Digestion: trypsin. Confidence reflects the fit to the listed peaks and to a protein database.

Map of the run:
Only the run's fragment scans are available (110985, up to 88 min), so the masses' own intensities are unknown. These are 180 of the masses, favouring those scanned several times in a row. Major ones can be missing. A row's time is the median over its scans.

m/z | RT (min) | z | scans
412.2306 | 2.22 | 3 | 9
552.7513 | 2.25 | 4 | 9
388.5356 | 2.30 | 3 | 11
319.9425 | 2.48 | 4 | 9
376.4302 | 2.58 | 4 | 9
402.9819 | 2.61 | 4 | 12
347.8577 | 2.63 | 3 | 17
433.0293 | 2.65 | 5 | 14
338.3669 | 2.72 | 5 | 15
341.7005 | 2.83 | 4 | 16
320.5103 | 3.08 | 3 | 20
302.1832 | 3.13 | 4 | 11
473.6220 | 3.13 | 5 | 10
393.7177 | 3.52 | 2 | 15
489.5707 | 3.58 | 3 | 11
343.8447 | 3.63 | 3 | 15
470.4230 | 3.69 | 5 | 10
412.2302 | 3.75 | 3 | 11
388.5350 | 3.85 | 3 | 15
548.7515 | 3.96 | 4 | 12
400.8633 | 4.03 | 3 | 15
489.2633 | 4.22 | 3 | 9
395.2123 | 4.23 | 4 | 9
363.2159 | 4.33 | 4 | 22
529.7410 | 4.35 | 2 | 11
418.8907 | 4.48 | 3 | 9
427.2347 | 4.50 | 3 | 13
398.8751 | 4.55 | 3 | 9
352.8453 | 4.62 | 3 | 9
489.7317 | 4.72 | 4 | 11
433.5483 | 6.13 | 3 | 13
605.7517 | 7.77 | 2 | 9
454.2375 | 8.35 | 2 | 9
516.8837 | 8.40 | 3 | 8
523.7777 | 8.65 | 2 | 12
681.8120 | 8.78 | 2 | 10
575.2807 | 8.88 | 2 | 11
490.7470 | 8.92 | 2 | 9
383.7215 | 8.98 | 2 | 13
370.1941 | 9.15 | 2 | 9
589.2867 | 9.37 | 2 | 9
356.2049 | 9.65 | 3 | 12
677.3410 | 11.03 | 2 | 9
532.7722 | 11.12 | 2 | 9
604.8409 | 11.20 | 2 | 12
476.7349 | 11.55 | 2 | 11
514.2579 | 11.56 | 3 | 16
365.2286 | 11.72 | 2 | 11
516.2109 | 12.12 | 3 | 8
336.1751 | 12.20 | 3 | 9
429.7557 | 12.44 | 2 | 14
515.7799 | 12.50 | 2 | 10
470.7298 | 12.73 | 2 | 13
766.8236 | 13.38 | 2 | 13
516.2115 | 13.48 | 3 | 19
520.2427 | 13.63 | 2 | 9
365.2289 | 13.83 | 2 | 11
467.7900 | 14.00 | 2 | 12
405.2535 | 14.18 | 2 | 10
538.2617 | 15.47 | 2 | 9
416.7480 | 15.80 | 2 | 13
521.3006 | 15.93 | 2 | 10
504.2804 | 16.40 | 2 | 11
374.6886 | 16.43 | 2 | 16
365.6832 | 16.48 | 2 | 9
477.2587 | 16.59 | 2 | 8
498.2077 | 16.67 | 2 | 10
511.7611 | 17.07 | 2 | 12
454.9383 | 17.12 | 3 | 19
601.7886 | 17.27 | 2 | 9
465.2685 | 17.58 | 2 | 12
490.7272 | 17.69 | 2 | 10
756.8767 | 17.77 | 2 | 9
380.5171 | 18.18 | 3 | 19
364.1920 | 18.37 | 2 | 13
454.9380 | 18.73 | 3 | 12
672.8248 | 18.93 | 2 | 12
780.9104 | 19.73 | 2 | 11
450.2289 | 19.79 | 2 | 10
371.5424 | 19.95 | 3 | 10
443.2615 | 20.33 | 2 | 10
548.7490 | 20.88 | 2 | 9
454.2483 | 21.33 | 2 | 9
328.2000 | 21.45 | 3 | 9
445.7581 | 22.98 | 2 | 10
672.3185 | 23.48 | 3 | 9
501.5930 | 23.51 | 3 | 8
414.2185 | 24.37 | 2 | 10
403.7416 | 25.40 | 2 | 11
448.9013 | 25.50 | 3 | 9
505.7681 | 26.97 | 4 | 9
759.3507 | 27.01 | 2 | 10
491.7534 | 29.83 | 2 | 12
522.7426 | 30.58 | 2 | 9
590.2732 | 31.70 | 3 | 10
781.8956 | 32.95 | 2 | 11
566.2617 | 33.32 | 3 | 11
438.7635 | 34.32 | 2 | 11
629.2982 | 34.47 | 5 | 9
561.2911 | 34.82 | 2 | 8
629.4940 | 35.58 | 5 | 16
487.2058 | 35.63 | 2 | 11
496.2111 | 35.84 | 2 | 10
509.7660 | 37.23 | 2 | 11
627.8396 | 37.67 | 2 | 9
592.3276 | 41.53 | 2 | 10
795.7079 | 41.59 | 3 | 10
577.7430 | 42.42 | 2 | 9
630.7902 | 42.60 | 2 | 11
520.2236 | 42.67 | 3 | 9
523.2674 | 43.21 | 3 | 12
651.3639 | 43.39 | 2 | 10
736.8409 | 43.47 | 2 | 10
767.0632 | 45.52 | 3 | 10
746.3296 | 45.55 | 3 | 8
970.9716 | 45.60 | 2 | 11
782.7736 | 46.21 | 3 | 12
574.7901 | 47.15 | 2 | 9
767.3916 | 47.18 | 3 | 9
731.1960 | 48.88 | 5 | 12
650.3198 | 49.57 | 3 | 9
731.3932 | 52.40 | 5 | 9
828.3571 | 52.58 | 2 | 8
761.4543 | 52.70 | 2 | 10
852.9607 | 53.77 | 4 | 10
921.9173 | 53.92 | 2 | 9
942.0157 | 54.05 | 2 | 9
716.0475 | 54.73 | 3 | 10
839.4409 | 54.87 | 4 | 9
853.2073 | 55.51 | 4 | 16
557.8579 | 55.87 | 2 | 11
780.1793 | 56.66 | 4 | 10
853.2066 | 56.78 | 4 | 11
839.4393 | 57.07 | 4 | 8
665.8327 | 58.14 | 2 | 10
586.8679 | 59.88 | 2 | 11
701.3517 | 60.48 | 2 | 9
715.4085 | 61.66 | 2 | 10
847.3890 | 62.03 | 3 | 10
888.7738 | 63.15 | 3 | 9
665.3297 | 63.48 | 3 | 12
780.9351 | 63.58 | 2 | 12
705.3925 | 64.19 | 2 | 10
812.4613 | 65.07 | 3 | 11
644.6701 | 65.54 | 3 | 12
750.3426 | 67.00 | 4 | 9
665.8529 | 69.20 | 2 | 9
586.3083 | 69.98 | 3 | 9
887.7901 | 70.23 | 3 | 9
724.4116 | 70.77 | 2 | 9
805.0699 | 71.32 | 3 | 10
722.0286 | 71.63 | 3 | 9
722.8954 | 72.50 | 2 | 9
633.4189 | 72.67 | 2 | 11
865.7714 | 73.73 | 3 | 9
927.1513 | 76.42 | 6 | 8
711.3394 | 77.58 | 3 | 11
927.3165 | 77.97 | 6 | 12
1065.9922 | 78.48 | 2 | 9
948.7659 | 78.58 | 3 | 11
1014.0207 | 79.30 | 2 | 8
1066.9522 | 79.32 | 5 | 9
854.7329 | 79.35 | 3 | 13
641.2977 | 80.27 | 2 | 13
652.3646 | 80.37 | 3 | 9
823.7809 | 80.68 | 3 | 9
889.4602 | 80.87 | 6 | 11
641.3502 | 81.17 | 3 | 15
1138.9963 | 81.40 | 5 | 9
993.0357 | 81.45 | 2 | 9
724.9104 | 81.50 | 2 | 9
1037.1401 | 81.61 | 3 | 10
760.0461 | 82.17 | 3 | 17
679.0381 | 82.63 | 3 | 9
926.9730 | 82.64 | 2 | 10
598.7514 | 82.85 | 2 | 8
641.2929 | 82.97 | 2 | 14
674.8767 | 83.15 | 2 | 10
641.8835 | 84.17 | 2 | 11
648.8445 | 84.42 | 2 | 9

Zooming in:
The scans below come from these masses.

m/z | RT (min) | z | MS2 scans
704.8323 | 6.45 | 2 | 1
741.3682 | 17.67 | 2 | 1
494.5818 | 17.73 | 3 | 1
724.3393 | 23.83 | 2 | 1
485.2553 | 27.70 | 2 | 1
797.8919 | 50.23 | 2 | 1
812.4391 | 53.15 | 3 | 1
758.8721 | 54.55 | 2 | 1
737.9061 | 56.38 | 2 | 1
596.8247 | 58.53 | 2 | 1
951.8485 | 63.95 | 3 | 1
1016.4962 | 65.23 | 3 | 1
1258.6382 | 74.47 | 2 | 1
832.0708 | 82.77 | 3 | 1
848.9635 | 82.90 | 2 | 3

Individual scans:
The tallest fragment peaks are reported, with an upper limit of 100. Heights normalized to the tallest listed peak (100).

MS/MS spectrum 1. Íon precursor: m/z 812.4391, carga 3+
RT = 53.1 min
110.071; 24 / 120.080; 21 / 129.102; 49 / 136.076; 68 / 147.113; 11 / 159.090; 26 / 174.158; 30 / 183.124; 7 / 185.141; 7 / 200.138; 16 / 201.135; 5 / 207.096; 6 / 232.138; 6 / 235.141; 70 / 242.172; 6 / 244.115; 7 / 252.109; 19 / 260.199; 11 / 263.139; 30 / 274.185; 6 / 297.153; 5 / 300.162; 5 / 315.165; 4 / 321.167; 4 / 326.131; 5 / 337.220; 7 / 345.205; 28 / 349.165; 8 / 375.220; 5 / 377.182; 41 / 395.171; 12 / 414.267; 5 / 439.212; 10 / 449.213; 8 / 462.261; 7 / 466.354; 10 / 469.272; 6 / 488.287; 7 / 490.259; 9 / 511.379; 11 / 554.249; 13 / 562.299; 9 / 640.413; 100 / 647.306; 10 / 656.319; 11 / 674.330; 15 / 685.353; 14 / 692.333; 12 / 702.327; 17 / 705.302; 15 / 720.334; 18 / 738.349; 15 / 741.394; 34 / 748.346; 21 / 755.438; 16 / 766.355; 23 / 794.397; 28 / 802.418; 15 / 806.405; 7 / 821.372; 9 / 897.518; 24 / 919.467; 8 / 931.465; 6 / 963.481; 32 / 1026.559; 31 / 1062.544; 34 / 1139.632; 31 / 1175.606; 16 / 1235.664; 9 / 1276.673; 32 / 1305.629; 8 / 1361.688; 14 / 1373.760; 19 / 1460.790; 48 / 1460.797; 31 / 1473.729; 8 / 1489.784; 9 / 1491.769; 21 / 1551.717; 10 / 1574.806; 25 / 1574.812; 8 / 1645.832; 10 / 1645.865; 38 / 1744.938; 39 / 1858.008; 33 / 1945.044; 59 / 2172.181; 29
Peak identities: 232.138 y2 +GR; 640.413 y6; 755.438 y7 +D; 897.518 y9 +AA; 1026.559 y10 +E; 1139.632 y11 +L; 1460.790 y14 +PSH; 1574.812 y15 +N; 1645.865 y16 +A; 1744.938 y17 +V; 1858.008 y18 +L; 1945.044 y19 +S; 2172.181 y21 +NL; 263.139 b2 +YV; 377.182 b3 +N; 490.259 b4 +L; 235.141 a2; 297.153 NLS-H2O internal; 315.165 NLS internal; 110.071 imm. H; 136.076 imm. Y
Leading candidate: YVNLSLVANPSHLEAADPVVLGR isolated at M+1, probability 98%

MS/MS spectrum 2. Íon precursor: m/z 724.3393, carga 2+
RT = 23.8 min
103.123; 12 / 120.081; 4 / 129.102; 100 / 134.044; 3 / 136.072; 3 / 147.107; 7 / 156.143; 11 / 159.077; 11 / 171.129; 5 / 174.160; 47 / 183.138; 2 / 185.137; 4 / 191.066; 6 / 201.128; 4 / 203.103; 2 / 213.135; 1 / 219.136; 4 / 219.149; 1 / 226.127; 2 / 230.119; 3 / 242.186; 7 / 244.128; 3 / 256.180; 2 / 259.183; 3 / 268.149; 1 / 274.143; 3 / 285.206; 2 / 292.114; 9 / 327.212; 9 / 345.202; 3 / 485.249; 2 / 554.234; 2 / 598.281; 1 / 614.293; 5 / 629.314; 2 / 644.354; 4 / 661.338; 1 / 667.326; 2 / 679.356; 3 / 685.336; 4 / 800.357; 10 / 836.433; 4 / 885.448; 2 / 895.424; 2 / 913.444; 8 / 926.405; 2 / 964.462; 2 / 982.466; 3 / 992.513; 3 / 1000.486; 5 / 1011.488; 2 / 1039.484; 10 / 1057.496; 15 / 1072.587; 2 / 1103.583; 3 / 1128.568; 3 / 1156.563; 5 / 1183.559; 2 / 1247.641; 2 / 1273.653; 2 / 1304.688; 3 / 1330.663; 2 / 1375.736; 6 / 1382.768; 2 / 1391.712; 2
Peak identities: 134.044 y1 +D; 191.066 y2 +G; 292.114 y3 +T; 485.249 b4; 614.293 b5 +E; 685.336 b6 +A; 800.357 b7 +D; 913.444 b8 +L; 1057.496 b10 +SG; 1156.563 b11 +V; 629.314 b12^2 +T; 667.326 b6-H2O; 895.424 b8-H2O; 982.466 b9-H2O; 1039.484 b10-H2O; 219.149 a2; 885.448 a8; 1128.568 a11; 244.128 SGV internal; 120.081 imm. F
Leading candidate: VFTHEADLSGVTGD, probability 99%

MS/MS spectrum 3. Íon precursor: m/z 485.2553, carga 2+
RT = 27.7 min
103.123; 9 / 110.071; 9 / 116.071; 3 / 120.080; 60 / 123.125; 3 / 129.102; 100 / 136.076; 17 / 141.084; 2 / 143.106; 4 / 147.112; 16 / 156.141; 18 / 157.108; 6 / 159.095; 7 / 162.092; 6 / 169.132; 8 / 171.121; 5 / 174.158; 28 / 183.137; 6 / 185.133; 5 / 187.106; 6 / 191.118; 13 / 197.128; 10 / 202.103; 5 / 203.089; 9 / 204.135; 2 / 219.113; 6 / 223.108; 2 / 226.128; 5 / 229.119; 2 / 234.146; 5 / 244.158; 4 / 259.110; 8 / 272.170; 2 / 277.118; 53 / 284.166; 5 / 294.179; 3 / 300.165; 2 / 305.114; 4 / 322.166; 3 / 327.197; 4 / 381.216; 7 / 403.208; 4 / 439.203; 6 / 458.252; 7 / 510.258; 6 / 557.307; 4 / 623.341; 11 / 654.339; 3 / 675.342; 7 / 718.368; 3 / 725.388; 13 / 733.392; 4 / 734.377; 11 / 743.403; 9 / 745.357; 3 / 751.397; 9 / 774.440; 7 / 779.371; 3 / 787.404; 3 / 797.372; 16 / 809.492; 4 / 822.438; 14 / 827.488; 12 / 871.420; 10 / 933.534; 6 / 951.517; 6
Peak identities: 147.112 y1 +K; 234.146 y2 +S; 381.216 y3 +F; 510.258 y4 +E; 623.341 y5 +L; 751.397 y6 +Q; 822.438 y7 +A; 219.113 b2 +FA; 129.102 y1-H2O; 733.392 y6-H2O; 734.377 y6-NH3; 403.208 y7-NH3^2; 718.368 b6-H2O; 191.118 a2; 120.080 imm. F
Leading candidate: FAQLEFSK, probability 99%

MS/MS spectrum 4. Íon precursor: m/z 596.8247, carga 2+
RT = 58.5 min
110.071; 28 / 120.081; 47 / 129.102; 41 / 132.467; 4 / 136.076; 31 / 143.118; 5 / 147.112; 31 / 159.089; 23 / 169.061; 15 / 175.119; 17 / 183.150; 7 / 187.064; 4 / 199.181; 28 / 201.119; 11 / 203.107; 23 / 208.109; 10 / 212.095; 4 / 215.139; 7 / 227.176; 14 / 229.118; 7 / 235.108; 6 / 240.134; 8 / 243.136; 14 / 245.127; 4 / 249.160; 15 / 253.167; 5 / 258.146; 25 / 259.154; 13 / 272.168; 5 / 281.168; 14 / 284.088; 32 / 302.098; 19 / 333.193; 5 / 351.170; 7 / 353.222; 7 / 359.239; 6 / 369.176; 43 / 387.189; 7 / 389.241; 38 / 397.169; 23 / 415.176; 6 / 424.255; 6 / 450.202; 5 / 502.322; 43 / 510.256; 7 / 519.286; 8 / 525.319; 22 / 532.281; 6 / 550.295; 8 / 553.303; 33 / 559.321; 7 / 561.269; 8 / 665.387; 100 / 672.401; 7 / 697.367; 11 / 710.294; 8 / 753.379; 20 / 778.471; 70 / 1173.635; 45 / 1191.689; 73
Peak identities: 147.112 y1 +K; 389.241 y3 +LE; 502.322 y4 +L; 665.387 y5 +Y; 333.193 y5^2; 778.471 y6 +L; 302.098 b3 +EGD; 415.176 b4 +L; 129.102 y1-H2O; 258.146 y2-H2O; 169.061 b2-H2O; 284.088 b3-H2O; 397.169 b4-H2O; 510.256 b5-H2O; 387.189 a4; 136.076 imm. Y
Leading candidate: EGDLLYLLEK, probability 99%

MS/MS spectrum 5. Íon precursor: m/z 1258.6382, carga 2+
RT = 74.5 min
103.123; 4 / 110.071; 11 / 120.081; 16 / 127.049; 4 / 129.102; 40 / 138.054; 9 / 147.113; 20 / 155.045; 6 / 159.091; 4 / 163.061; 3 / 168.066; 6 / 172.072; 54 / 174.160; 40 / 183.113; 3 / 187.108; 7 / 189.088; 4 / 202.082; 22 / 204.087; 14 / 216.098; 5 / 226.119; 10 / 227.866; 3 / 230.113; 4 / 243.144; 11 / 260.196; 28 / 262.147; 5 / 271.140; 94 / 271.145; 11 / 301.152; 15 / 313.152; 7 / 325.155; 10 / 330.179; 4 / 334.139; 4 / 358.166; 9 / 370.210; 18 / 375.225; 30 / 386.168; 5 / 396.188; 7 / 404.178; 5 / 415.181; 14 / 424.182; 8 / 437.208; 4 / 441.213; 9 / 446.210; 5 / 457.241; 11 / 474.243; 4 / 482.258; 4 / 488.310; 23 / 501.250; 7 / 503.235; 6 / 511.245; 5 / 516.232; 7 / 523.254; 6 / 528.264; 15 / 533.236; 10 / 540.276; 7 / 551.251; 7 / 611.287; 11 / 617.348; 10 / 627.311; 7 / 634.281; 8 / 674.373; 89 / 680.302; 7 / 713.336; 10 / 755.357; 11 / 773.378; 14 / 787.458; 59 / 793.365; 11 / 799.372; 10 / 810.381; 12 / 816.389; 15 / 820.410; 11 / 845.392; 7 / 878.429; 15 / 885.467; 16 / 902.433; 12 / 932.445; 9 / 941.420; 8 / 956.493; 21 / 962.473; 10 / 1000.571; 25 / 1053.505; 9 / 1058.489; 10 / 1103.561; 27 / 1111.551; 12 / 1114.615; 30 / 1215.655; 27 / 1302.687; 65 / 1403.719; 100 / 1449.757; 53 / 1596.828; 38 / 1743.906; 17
Peak identities: 147.113 y1 +K; 260.196 y2 +I; 375.225 y3 +D; 488.310 y4 +I; 617.348 y5 +E; 674.373 y6 +G; 787.458 y7 +I; 1000.571 y9 +NV; 1114.615 y10 +N; 1215.655 y11 +T; 1302.687 y12 +S; 1449.757 y13 +F; 1596.828 y14 +F; 1743.906 y15 +F; 172.072 b2 +GN; 271.140 b3 +V; 370.210 b4 +V; 457.241 b5 +S; 773.378 b8 +TNT; 129.102 y1-H2O; 155.045 b2-NH3; 540.276 b6-H2O; 902.433 b9-H2O; 243.144 a3; 187.108 VS internal; 189.088 ST internal; 216.098 TN internal; 404.178 STNT internal; 415.181 GEID internal; 120.081 imm. F
Leading candidate: GNVVSTNTFFFSTNNVIGEIDIK, probability 99%

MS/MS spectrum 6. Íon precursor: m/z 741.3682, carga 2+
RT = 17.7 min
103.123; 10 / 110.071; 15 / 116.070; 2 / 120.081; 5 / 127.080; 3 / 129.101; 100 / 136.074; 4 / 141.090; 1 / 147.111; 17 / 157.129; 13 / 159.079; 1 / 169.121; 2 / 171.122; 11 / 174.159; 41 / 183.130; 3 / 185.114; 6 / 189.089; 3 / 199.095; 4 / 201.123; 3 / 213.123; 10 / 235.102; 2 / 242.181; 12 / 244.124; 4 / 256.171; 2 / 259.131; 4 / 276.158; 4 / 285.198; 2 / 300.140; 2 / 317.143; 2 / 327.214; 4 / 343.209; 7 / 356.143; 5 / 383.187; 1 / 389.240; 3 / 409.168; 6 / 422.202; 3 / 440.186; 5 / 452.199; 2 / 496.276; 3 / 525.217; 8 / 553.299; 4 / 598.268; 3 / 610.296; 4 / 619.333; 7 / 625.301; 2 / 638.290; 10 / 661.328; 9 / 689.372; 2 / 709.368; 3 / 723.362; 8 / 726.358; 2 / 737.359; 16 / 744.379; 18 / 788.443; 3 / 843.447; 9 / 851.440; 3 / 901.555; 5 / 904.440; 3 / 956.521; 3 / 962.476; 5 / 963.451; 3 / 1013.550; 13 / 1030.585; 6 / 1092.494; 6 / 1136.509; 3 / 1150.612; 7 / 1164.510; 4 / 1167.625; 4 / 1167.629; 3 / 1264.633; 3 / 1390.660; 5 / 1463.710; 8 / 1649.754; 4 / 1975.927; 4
Peak identities: 147.111 y1 +K; 276.158 y2 +E; 389.240 y3 +L; 744.379 y6 +PEE; 843.447 y7 +V; 956.521 y8 +I; 1013.550 y9 +G; 1150.612 y10 +H; 638.290 b6; 737.359 b7 +V; 963.451 b9 +PE; 1092.494 b10 +E; 129.101 y1-H2O; 259.131 y2-NH3; 726.358 y6-H2O; 189.089 a2; 610.296 a6; 709.368 a7; 356.143 PEE internal; 598.268 PEELE internal; 110.071 imm. H
Leading candidate: TDNHGIVPEELEK isolated at M+1, probability 99%

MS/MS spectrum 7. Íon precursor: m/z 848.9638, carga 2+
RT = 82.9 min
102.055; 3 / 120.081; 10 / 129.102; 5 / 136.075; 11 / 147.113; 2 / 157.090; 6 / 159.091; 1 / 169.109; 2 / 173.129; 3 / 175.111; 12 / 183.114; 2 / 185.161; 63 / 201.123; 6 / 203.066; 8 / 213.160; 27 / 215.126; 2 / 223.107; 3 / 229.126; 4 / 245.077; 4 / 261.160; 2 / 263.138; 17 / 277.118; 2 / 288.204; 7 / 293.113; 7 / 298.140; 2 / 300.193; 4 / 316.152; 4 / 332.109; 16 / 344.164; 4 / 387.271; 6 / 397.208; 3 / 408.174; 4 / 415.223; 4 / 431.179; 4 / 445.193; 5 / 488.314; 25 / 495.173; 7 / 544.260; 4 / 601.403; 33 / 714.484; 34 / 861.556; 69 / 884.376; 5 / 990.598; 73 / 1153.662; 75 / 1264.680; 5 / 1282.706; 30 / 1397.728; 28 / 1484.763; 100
Peak identities: 288.204 y2 +LR; 387.271 y3 +V; 488.314 y4 +T; 601.403 y5 +I; 714.484 y6 +I; 861.556 y7 +F; 990.598 y8 +E; 1153.662 y9 +Y; 1282.706 y10 +E; 1397.728 y11 +D; 1484.763 y12 +S; 213.160 b2 +VL; 300.193 b3 +S; 415.223 b4 +D; 544.260 b5 +E; 397.208 b4-H2O; 173.129 LS-CO internal; 183.114 LS-H2O internal; 201.123 LS internal; 203.066 SD internal; 245.077 DE internal; 261.160 FI internal; 277.118 EF internal; 293.113 EY internal; 298.140 LSD-H2O internal; 316.152 LSD internal; 332.109 SDE internal; 445.193 LSDE internal; 495.173 SDEY internal; 102.055 imm. E; 120.081 imm. F; 136.075 imm. Y
Leading candidate: VLSDEYEFIITVLR, probability 99%

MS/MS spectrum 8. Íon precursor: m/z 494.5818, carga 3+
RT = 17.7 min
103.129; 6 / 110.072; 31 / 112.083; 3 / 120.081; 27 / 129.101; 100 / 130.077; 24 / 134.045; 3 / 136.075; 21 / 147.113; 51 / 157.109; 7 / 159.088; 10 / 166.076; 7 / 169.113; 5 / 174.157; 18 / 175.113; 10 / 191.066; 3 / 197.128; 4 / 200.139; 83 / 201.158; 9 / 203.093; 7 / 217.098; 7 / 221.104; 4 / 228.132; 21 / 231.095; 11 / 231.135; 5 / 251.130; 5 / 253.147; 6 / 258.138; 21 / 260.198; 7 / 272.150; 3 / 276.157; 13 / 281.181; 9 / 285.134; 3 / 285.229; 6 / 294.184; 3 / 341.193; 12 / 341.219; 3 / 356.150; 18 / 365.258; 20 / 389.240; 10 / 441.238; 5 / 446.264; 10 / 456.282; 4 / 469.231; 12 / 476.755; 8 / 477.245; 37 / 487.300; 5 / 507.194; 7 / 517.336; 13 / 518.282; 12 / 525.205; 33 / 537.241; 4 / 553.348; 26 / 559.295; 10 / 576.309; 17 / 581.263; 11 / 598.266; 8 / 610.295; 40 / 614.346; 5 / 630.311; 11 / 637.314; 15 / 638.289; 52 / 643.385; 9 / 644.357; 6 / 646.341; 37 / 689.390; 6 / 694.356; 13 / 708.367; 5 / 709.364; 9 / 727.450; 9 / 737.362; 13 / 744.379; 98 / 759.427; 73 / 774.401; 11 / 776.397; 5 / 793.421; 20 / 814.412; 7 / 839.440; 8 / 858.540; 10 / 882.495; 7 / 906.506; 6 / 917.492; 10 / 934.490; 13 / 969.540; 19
Peak identities: 147.113 y1 +K; 276.157 y2 +E; 389.240 y3 +L; 518.282 y4 +E; 744.379 y6 +PE; 525.205 b5; 638.289 b6 +I; 737.362 b7 +V; 129.101 y1-H2O; 251.130 y4-NH3^2; 507.194 b5-H2O; 610.295 a6; 709.364 a7; 469.231 PEEL internal; 110.072 imm. H
Leading candidate: TDNHGIVPEELEK isolated at M+1, probability 99%

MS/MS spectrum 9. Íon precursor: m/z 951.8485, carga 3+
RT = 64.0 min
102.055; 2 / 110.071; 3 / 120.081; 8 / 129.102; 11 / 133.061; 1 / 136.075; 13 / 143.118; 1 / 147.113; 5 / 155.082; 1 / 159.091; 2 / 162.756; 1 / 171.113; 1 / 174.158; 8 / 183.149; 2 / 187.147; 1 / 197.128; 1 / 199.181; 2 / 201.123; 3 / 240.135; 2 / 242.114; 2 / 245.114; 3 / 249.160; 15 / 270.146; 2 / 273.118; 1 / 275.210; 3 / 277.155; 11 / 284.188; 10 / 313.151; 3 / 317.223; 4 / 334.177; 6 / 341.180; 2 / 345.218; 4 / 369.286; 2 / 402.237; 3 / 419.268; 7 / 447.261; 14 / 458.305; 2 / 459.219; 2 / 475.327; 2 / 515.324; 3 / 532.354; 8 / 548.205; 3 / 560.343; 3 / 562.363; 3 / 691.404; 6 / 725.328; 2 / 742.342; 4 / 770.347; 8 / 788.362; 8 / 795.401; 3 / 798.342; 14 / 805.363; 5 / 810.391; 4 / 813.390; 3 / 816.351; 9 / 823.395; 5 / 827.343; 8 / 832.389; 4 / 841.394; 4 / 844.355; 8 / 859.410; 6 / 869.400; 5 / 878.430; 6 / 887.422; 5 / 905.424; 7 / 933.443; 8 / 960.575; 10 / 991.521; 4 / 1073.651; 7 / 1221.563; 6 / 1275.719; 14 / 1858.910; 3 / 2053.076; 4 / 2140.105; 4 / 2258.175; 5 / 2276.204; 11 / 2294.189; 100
Peak identities: 147.113 y1 +K; 275.210 y2 +K; 475.327 y4 +TV; 562.363 y5 +S; 691.404 y6 +E; 960.575 y9 +GLV; 1073.651 y10 +L; 1275.719 y12 +SD; 991.521 y20^2; 2053.076 y21 +A; 2140.105 y22 +S; 2294.189 y24 +PG; 277.155 b2 +LY; 447.261 b4 +LG; 560.343 b5 +L; 129.102 y1-H2O; 458.305 y4-NH3; 2276.204 y24-H2O; 249.160 a2; 419.268 a4; 143.118 LG-CO internal; 155.082 PG internal; 171.113 LG internal; 201.123 IS internal; 242.114 PGS internal; 273.118 GAGS internal; 313.151 PGSA internal; 334.177 YLG internal; 102.055 imm. E; 136.075 imm. Y
Leading candidate: LYLGLPGSATGAGSGYISDLGLVESTVKK, probability 98%

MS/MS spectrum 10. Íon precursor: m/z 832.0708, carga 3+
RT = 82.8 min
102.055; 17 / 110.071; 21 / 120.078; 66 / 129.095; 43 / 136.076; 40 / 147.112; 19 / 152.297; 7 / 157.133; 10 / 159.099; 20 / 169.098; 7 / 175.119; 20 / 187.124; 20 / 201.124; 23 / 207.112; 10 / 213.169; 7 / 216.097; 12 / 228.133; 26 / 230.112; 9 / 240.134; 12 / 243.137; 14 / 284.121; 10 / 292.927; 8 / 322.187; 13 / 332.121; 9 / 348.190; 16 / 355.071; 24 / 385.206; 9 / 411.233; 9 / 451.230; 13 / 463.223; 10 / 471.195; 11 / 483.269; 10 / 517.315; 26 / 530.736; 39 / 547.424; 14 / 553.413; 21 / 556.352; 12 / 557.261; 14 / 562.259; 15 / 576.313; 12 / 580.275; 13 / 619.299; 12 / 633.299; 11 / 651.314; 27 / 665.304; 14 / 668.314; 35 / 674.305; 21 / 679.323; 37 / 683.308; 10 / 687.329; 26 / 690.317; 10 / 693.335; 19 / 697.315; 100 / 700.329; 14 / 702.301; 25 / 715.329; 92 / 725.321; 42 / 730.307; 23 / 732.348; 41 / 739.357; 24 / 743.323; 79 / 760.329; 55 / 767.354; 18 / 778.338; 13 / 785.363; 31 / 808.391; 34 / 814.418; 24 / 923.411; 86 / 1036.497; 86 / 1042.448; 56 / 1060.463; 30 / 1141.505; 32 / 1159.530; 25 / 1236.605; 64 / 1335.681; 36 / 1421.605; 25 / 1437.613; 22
Peak identities: 175.119 y1 +R; 322.187 y2 +F; 451.230 y3 +E; 580.275 y4 +E; 808.391 y6 +EV; 923.411 y7 +D; 1036.497 y8 +L; 1236.605 y10 +SI; 1335.681 y11 +V; 730.307 b6; 1060.463 b9 +TQT; 530.736 b9^2; 1159.530 b10 +V; 562.259 y4-H2O; 471.195 b8-H2O^2; 1042.448 b9-H2O; 1141.505 b10-H2O; 102.055 a1
Leading candidate: ERDEEATQTVVSILDEVEEFR, probability 99%

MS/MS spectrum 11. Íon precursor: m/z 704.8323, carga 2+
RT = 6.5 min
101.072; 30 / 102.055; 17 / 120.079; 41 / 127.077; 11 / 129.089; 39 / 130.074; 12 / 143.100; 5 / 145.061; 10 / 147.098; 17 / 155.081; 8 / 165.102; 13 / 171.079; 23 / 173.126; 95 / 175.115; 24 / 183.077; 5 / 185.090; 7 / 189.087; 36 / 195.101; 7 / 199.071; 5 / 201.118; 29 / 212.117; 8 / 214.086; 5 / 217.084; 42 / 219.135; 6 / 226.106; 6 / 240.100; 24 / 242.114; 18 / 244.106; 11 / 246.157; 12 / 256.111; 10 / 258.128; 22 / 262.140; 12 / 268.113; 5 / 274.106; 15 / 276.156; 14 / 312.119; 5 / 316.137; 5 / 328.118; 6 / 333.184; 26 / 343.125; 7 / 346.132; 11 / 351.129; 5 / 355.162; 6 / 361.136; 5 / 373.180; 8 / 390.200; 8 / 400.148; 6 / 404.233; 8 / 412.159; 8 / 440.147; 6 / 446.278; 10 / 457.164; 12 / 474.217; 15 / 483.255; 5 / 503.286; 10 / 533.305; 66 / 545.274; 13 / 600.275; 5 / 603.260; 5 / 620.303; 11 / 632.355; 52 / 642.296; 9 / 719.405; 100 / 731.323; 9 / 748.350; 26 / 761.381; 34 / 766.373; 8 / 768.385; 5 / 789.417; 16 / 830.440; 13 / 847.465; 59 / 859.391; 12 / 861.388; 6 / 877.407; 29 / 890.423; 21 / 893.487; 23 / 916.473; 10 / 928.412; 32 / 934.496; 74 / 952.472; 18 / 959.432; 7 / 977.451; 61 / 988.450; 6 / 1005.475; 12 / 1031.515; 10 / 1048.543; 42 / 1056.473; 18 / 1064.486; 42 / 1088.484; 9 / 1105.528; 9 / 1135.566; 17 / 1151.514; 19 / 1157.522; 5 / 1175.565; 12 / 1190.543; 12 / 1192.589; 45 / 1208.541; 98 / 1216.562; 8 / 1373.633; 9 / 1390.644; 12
Peak identities: 246.157 y2 +AR; 333.184 y3 +S; 446.278 y4 +L; 533.305 y5 +S; 719.405 y7 +SV; 847.465 y8 +Q; 934.496 y9 +S; 1048.543 y10 +N; 1135.566 y11 +S; 1192.589 y12 +G; 217.084 b2 +SE; 274.106 b3 +G; 361.136 b4 +S; 830.440 y8-NH3; 916.473 y9-H2O; 1031.515 y10-NH3; 1175.565 y12-NH3; 199.071 b2-H2O; 343.125 b4-H2O; 457.164 b5-H2O; 1216.562 b13-H2O; 189.087 a2; 101.072 imm. Q; 102.055 imm. E
Leading candidate: SEGSNSQSVSLSAR, probability 90%

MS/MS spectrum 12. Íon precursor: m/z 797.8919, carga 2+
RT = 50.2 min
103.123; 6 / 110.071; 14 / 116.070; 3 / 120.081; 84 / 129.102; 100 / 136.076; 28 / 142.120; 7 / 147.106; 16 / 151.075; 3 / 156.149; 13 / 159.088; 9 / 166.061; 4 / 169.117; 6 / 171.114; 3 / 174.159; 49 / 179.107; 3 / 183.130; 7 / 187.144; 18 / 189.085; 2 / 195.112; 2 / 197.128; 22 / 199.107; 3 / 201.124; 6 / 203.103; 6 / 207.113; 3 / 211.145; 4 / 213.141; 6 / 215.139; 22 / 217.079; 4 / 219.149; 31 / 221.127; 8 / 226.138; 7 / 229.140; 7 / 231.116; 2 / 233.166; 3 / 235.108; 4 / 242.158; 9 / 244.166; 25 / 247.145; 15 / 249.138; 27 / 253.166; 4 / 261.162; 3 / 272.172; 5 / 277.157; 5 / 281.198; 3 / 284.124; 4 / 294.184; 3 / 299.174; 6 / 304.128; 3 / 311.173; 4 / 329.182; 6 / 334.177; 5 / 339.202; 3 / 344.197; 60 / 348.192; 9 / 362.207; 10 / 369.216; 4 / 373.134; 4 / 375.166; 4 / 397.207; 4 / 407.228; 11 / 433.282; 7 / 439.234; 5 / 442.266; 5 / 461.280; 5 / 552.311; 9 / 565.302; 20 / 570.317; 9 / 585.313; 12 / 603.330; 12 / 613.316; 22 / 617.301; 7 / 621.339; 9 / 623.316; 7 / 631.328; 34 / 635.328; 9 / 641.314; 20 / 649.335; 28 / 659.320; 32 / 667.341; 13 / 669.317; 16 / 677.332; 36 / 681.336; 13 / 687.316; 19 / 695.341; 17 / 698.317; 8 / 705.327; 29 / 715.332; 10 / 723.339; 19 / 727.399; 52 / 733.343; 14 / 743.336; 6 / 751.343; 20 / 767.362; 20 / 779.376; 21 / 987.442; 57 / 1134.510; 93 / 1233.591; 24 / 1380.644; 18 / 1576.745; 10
Peak identities: 244.166 y2 +PK; 407.228 y3 +Y; 565.302 y5 +GT; 767.362 y7 +SD; 987.442 y9 +GY; 1134.510 y10 +F; 1233.591 y11 +V; 617.301 y11^2; 1380.644 y12 +F; 215.139 b2 +IT; 362.207 b3 +F; 461.280 b4 +V; 129.102 y1-H2O; 197.128 b2-H2O; 344.197 b3-H2O; 187.144 a2; 433.282 a4; 348.192 TFV internal; 120.081 imm. F; 136.076 imm. Y
Leading candidate: ITFVFGYSDGTYPK, probability 99%

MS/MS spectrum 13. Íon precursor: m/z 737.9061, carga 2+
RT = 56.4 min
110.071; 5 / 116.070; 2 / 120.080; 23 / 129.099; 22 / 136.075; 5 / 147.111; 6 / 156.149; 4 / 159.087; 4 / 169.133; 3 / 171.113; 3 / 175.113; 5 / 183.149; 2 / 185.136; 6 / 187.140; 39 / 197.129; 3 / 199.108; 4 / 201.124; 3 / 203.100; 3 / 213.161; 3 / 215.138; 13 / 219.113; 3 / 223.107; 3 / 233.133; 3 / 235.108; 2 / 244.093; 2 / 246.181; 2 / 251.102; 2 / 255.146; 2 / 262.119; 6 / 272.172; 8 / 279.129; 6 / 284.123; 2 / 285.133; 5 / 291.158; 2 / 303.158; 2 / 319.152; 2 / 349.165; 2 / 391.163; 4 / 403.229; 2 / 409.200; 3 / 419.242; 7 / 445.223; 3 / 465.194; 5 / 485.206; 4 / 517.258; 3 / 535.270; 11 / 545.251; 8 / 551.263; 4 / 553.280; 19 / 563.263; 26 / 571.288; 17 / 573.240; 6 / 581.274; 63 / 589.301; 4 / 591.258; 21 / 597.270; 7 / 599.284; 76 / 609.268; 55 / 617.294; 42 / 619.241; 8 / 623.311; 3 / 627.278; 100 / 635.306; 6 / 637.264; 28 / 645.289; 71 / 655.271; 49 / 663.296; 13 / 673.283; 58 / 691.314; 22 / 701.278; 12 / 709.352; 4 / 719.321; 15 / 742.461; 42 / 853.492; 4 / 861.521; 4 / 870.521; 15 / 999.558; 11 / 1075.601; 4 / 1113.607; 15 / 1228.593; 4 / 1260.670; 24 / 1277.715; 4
Peak identities: 272.172 y2 +PR; 419.242 y3 +F; 742.461 y6 +PLL; 870.521 y7 +Q; 999.558 y8 +E; 1113.607 y9 +N; 1260.670 y10 +F; 215.138 b2 +TI; 255.146 y2-NH3; 853.492 y7-NH3; 197.129 b2-H2O; 120.080 imm. F
Leading candidate: TIFNEQPLLFPR, probability 90%

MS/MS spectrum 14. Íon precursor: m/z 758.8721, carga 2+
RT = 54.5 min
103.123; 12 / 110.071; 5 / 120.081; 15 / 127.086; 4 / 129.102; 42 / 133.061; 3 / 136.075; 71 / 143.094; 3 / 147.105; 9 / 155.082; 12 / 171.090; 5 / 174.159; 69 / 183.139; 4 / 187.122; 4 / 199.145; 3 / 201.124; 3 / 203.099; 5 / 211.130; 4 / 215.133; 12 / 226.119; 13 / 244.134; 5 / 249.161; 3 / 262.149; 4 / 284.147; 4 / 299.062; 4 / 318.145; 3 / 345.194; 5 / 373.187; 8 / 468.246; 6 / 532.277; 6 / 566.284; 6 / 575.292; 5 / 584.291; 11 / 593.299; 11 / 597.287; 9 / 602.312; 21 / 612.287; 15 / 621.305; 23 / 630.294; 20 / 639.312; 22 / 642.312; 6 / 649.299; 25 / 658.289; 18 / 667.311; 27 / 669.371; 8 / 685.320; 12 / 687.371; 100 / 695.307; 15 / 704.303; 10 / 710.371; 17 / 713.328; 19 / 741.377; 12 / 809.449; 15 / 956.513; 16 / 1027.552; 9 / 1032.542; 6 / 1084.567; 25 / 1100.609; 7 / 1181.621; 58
Peak identities: 468.246 y4; 597.287 y5 +E; 710.371 y6 +I; 809.449 y7 +V; 956.513 y8 +F; 1027.552 y9 +A; 1084.567 y10 +G; 1181.621 y11 +P; 129.102 y1-H2O; 226.119 PGA internal; 318.145 GYP internal; 373.187 PGAF internal; 120.081 imm. F; 136.075 imm. Y
Leading candidate: N(+0.98)GYPGAFVIESSFK, probability 85%

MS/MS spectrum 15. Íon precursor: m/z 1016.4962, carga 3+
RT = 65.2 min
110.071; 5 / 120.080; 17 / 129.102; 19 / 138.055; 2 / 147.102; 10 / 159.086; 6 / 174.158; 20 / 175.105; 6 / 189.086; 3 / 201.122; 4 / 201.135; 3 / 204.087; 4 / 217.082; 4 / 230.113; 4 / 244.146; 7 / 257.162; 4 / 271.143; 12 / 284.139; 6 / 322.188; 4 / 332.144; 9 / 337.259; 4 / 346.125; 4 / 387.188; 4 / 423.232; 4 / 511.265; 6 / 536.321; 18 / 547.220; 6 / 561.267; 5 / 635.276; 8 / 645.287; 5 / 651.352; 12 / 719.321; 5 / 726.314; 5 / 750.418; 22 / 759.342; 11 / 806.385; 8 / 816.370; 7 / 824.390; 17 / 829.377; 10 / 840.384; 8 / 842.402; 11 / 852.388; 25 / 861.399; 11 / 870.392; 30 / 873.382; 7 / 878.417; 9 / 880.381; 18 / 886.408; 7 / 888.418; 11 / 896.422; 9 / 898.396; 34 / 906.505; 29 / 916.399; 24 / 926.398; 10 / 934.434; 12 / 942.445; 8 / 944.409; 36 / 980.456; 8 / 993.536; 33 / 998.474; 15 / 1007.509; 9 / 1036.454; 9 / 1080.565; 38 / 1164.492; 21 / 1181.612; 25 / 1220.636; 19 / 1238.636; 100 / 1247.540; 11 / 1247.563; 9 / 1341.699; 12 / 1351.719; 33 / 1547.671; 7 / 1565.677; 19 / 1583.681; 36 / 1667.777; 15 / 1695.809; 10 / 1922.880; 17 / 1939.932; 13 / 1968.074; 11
Peak identities: 322.188 y2 +FR; 423.232 y3 +T; 536.321 y4 +L; 651.352 y5 +D; 750.418 y6 +V; 906.505 y8 +GV; 993.536 y9 +S; 1080.565 y10 +S; 1181.612 y11 +T; 1238.636 y12 +G; 1351.719 y13 +L; 217.082 b2 +TD; 346.125 b3 +E; 759.342 b6 +YLH; 873.382 b8 +GG; 1036.454 b9 +Y; 1164.492 b10 +Q; 1583.681 b15; 1220.636 y12-H2O; 1247.540 b11-H2O; 726.314 b13-H2O^2; 1565.677 b15-H2O; 840.384 b16-NH3^2; 896.422 b17-H2O^2; 1247.563 b25-H2O^2; 189.086 a2; 230.113 QT internal; 110.071 imm. H; 120.080 imm. F
Leading candidate: TDEYLHGGYQTFGGGLLGTSSGVVDLTFR, probability 99%

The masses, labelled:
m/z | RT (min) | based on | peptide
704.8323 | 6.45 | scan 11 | SEGSNSQSVSLSAR
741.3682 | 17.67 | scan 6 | TDNHGIVPEELEK isolated at M+1
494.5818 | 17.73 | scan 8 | TDNHGIVPEELEK isolated at M+1
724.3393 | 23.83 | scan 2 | VFTHEADLSGVTGD
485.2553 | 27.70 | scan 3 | FAQLEFSK
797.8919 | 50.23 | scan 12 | ITFVFGYSDGTYPK
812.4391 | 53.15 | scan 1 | YVNLSLVANPSHLEAADPVVLGR isolated at M+1
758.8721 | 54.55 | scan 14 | N(+0.98)GYPGAFVIESSFK
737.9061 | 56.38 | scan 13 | TIFNEQPLLFPR
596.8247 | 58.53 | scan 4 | EGDLLYLLEK
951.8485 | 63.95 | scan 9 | LYLGLPGSATGAGSGYISDLGLVESTVKK
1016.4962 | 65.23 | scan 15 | TDEYLHGGYQTFGGGLLGTSSGVVDLTFR
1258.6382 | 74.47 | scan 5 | GNVVSTNTFFFSTNNVIGEIDIK
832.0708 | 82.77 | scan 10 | ERDEEATQTVVSILDEVEEFR
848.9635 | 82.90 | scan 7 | VLSDEYEFIITVLR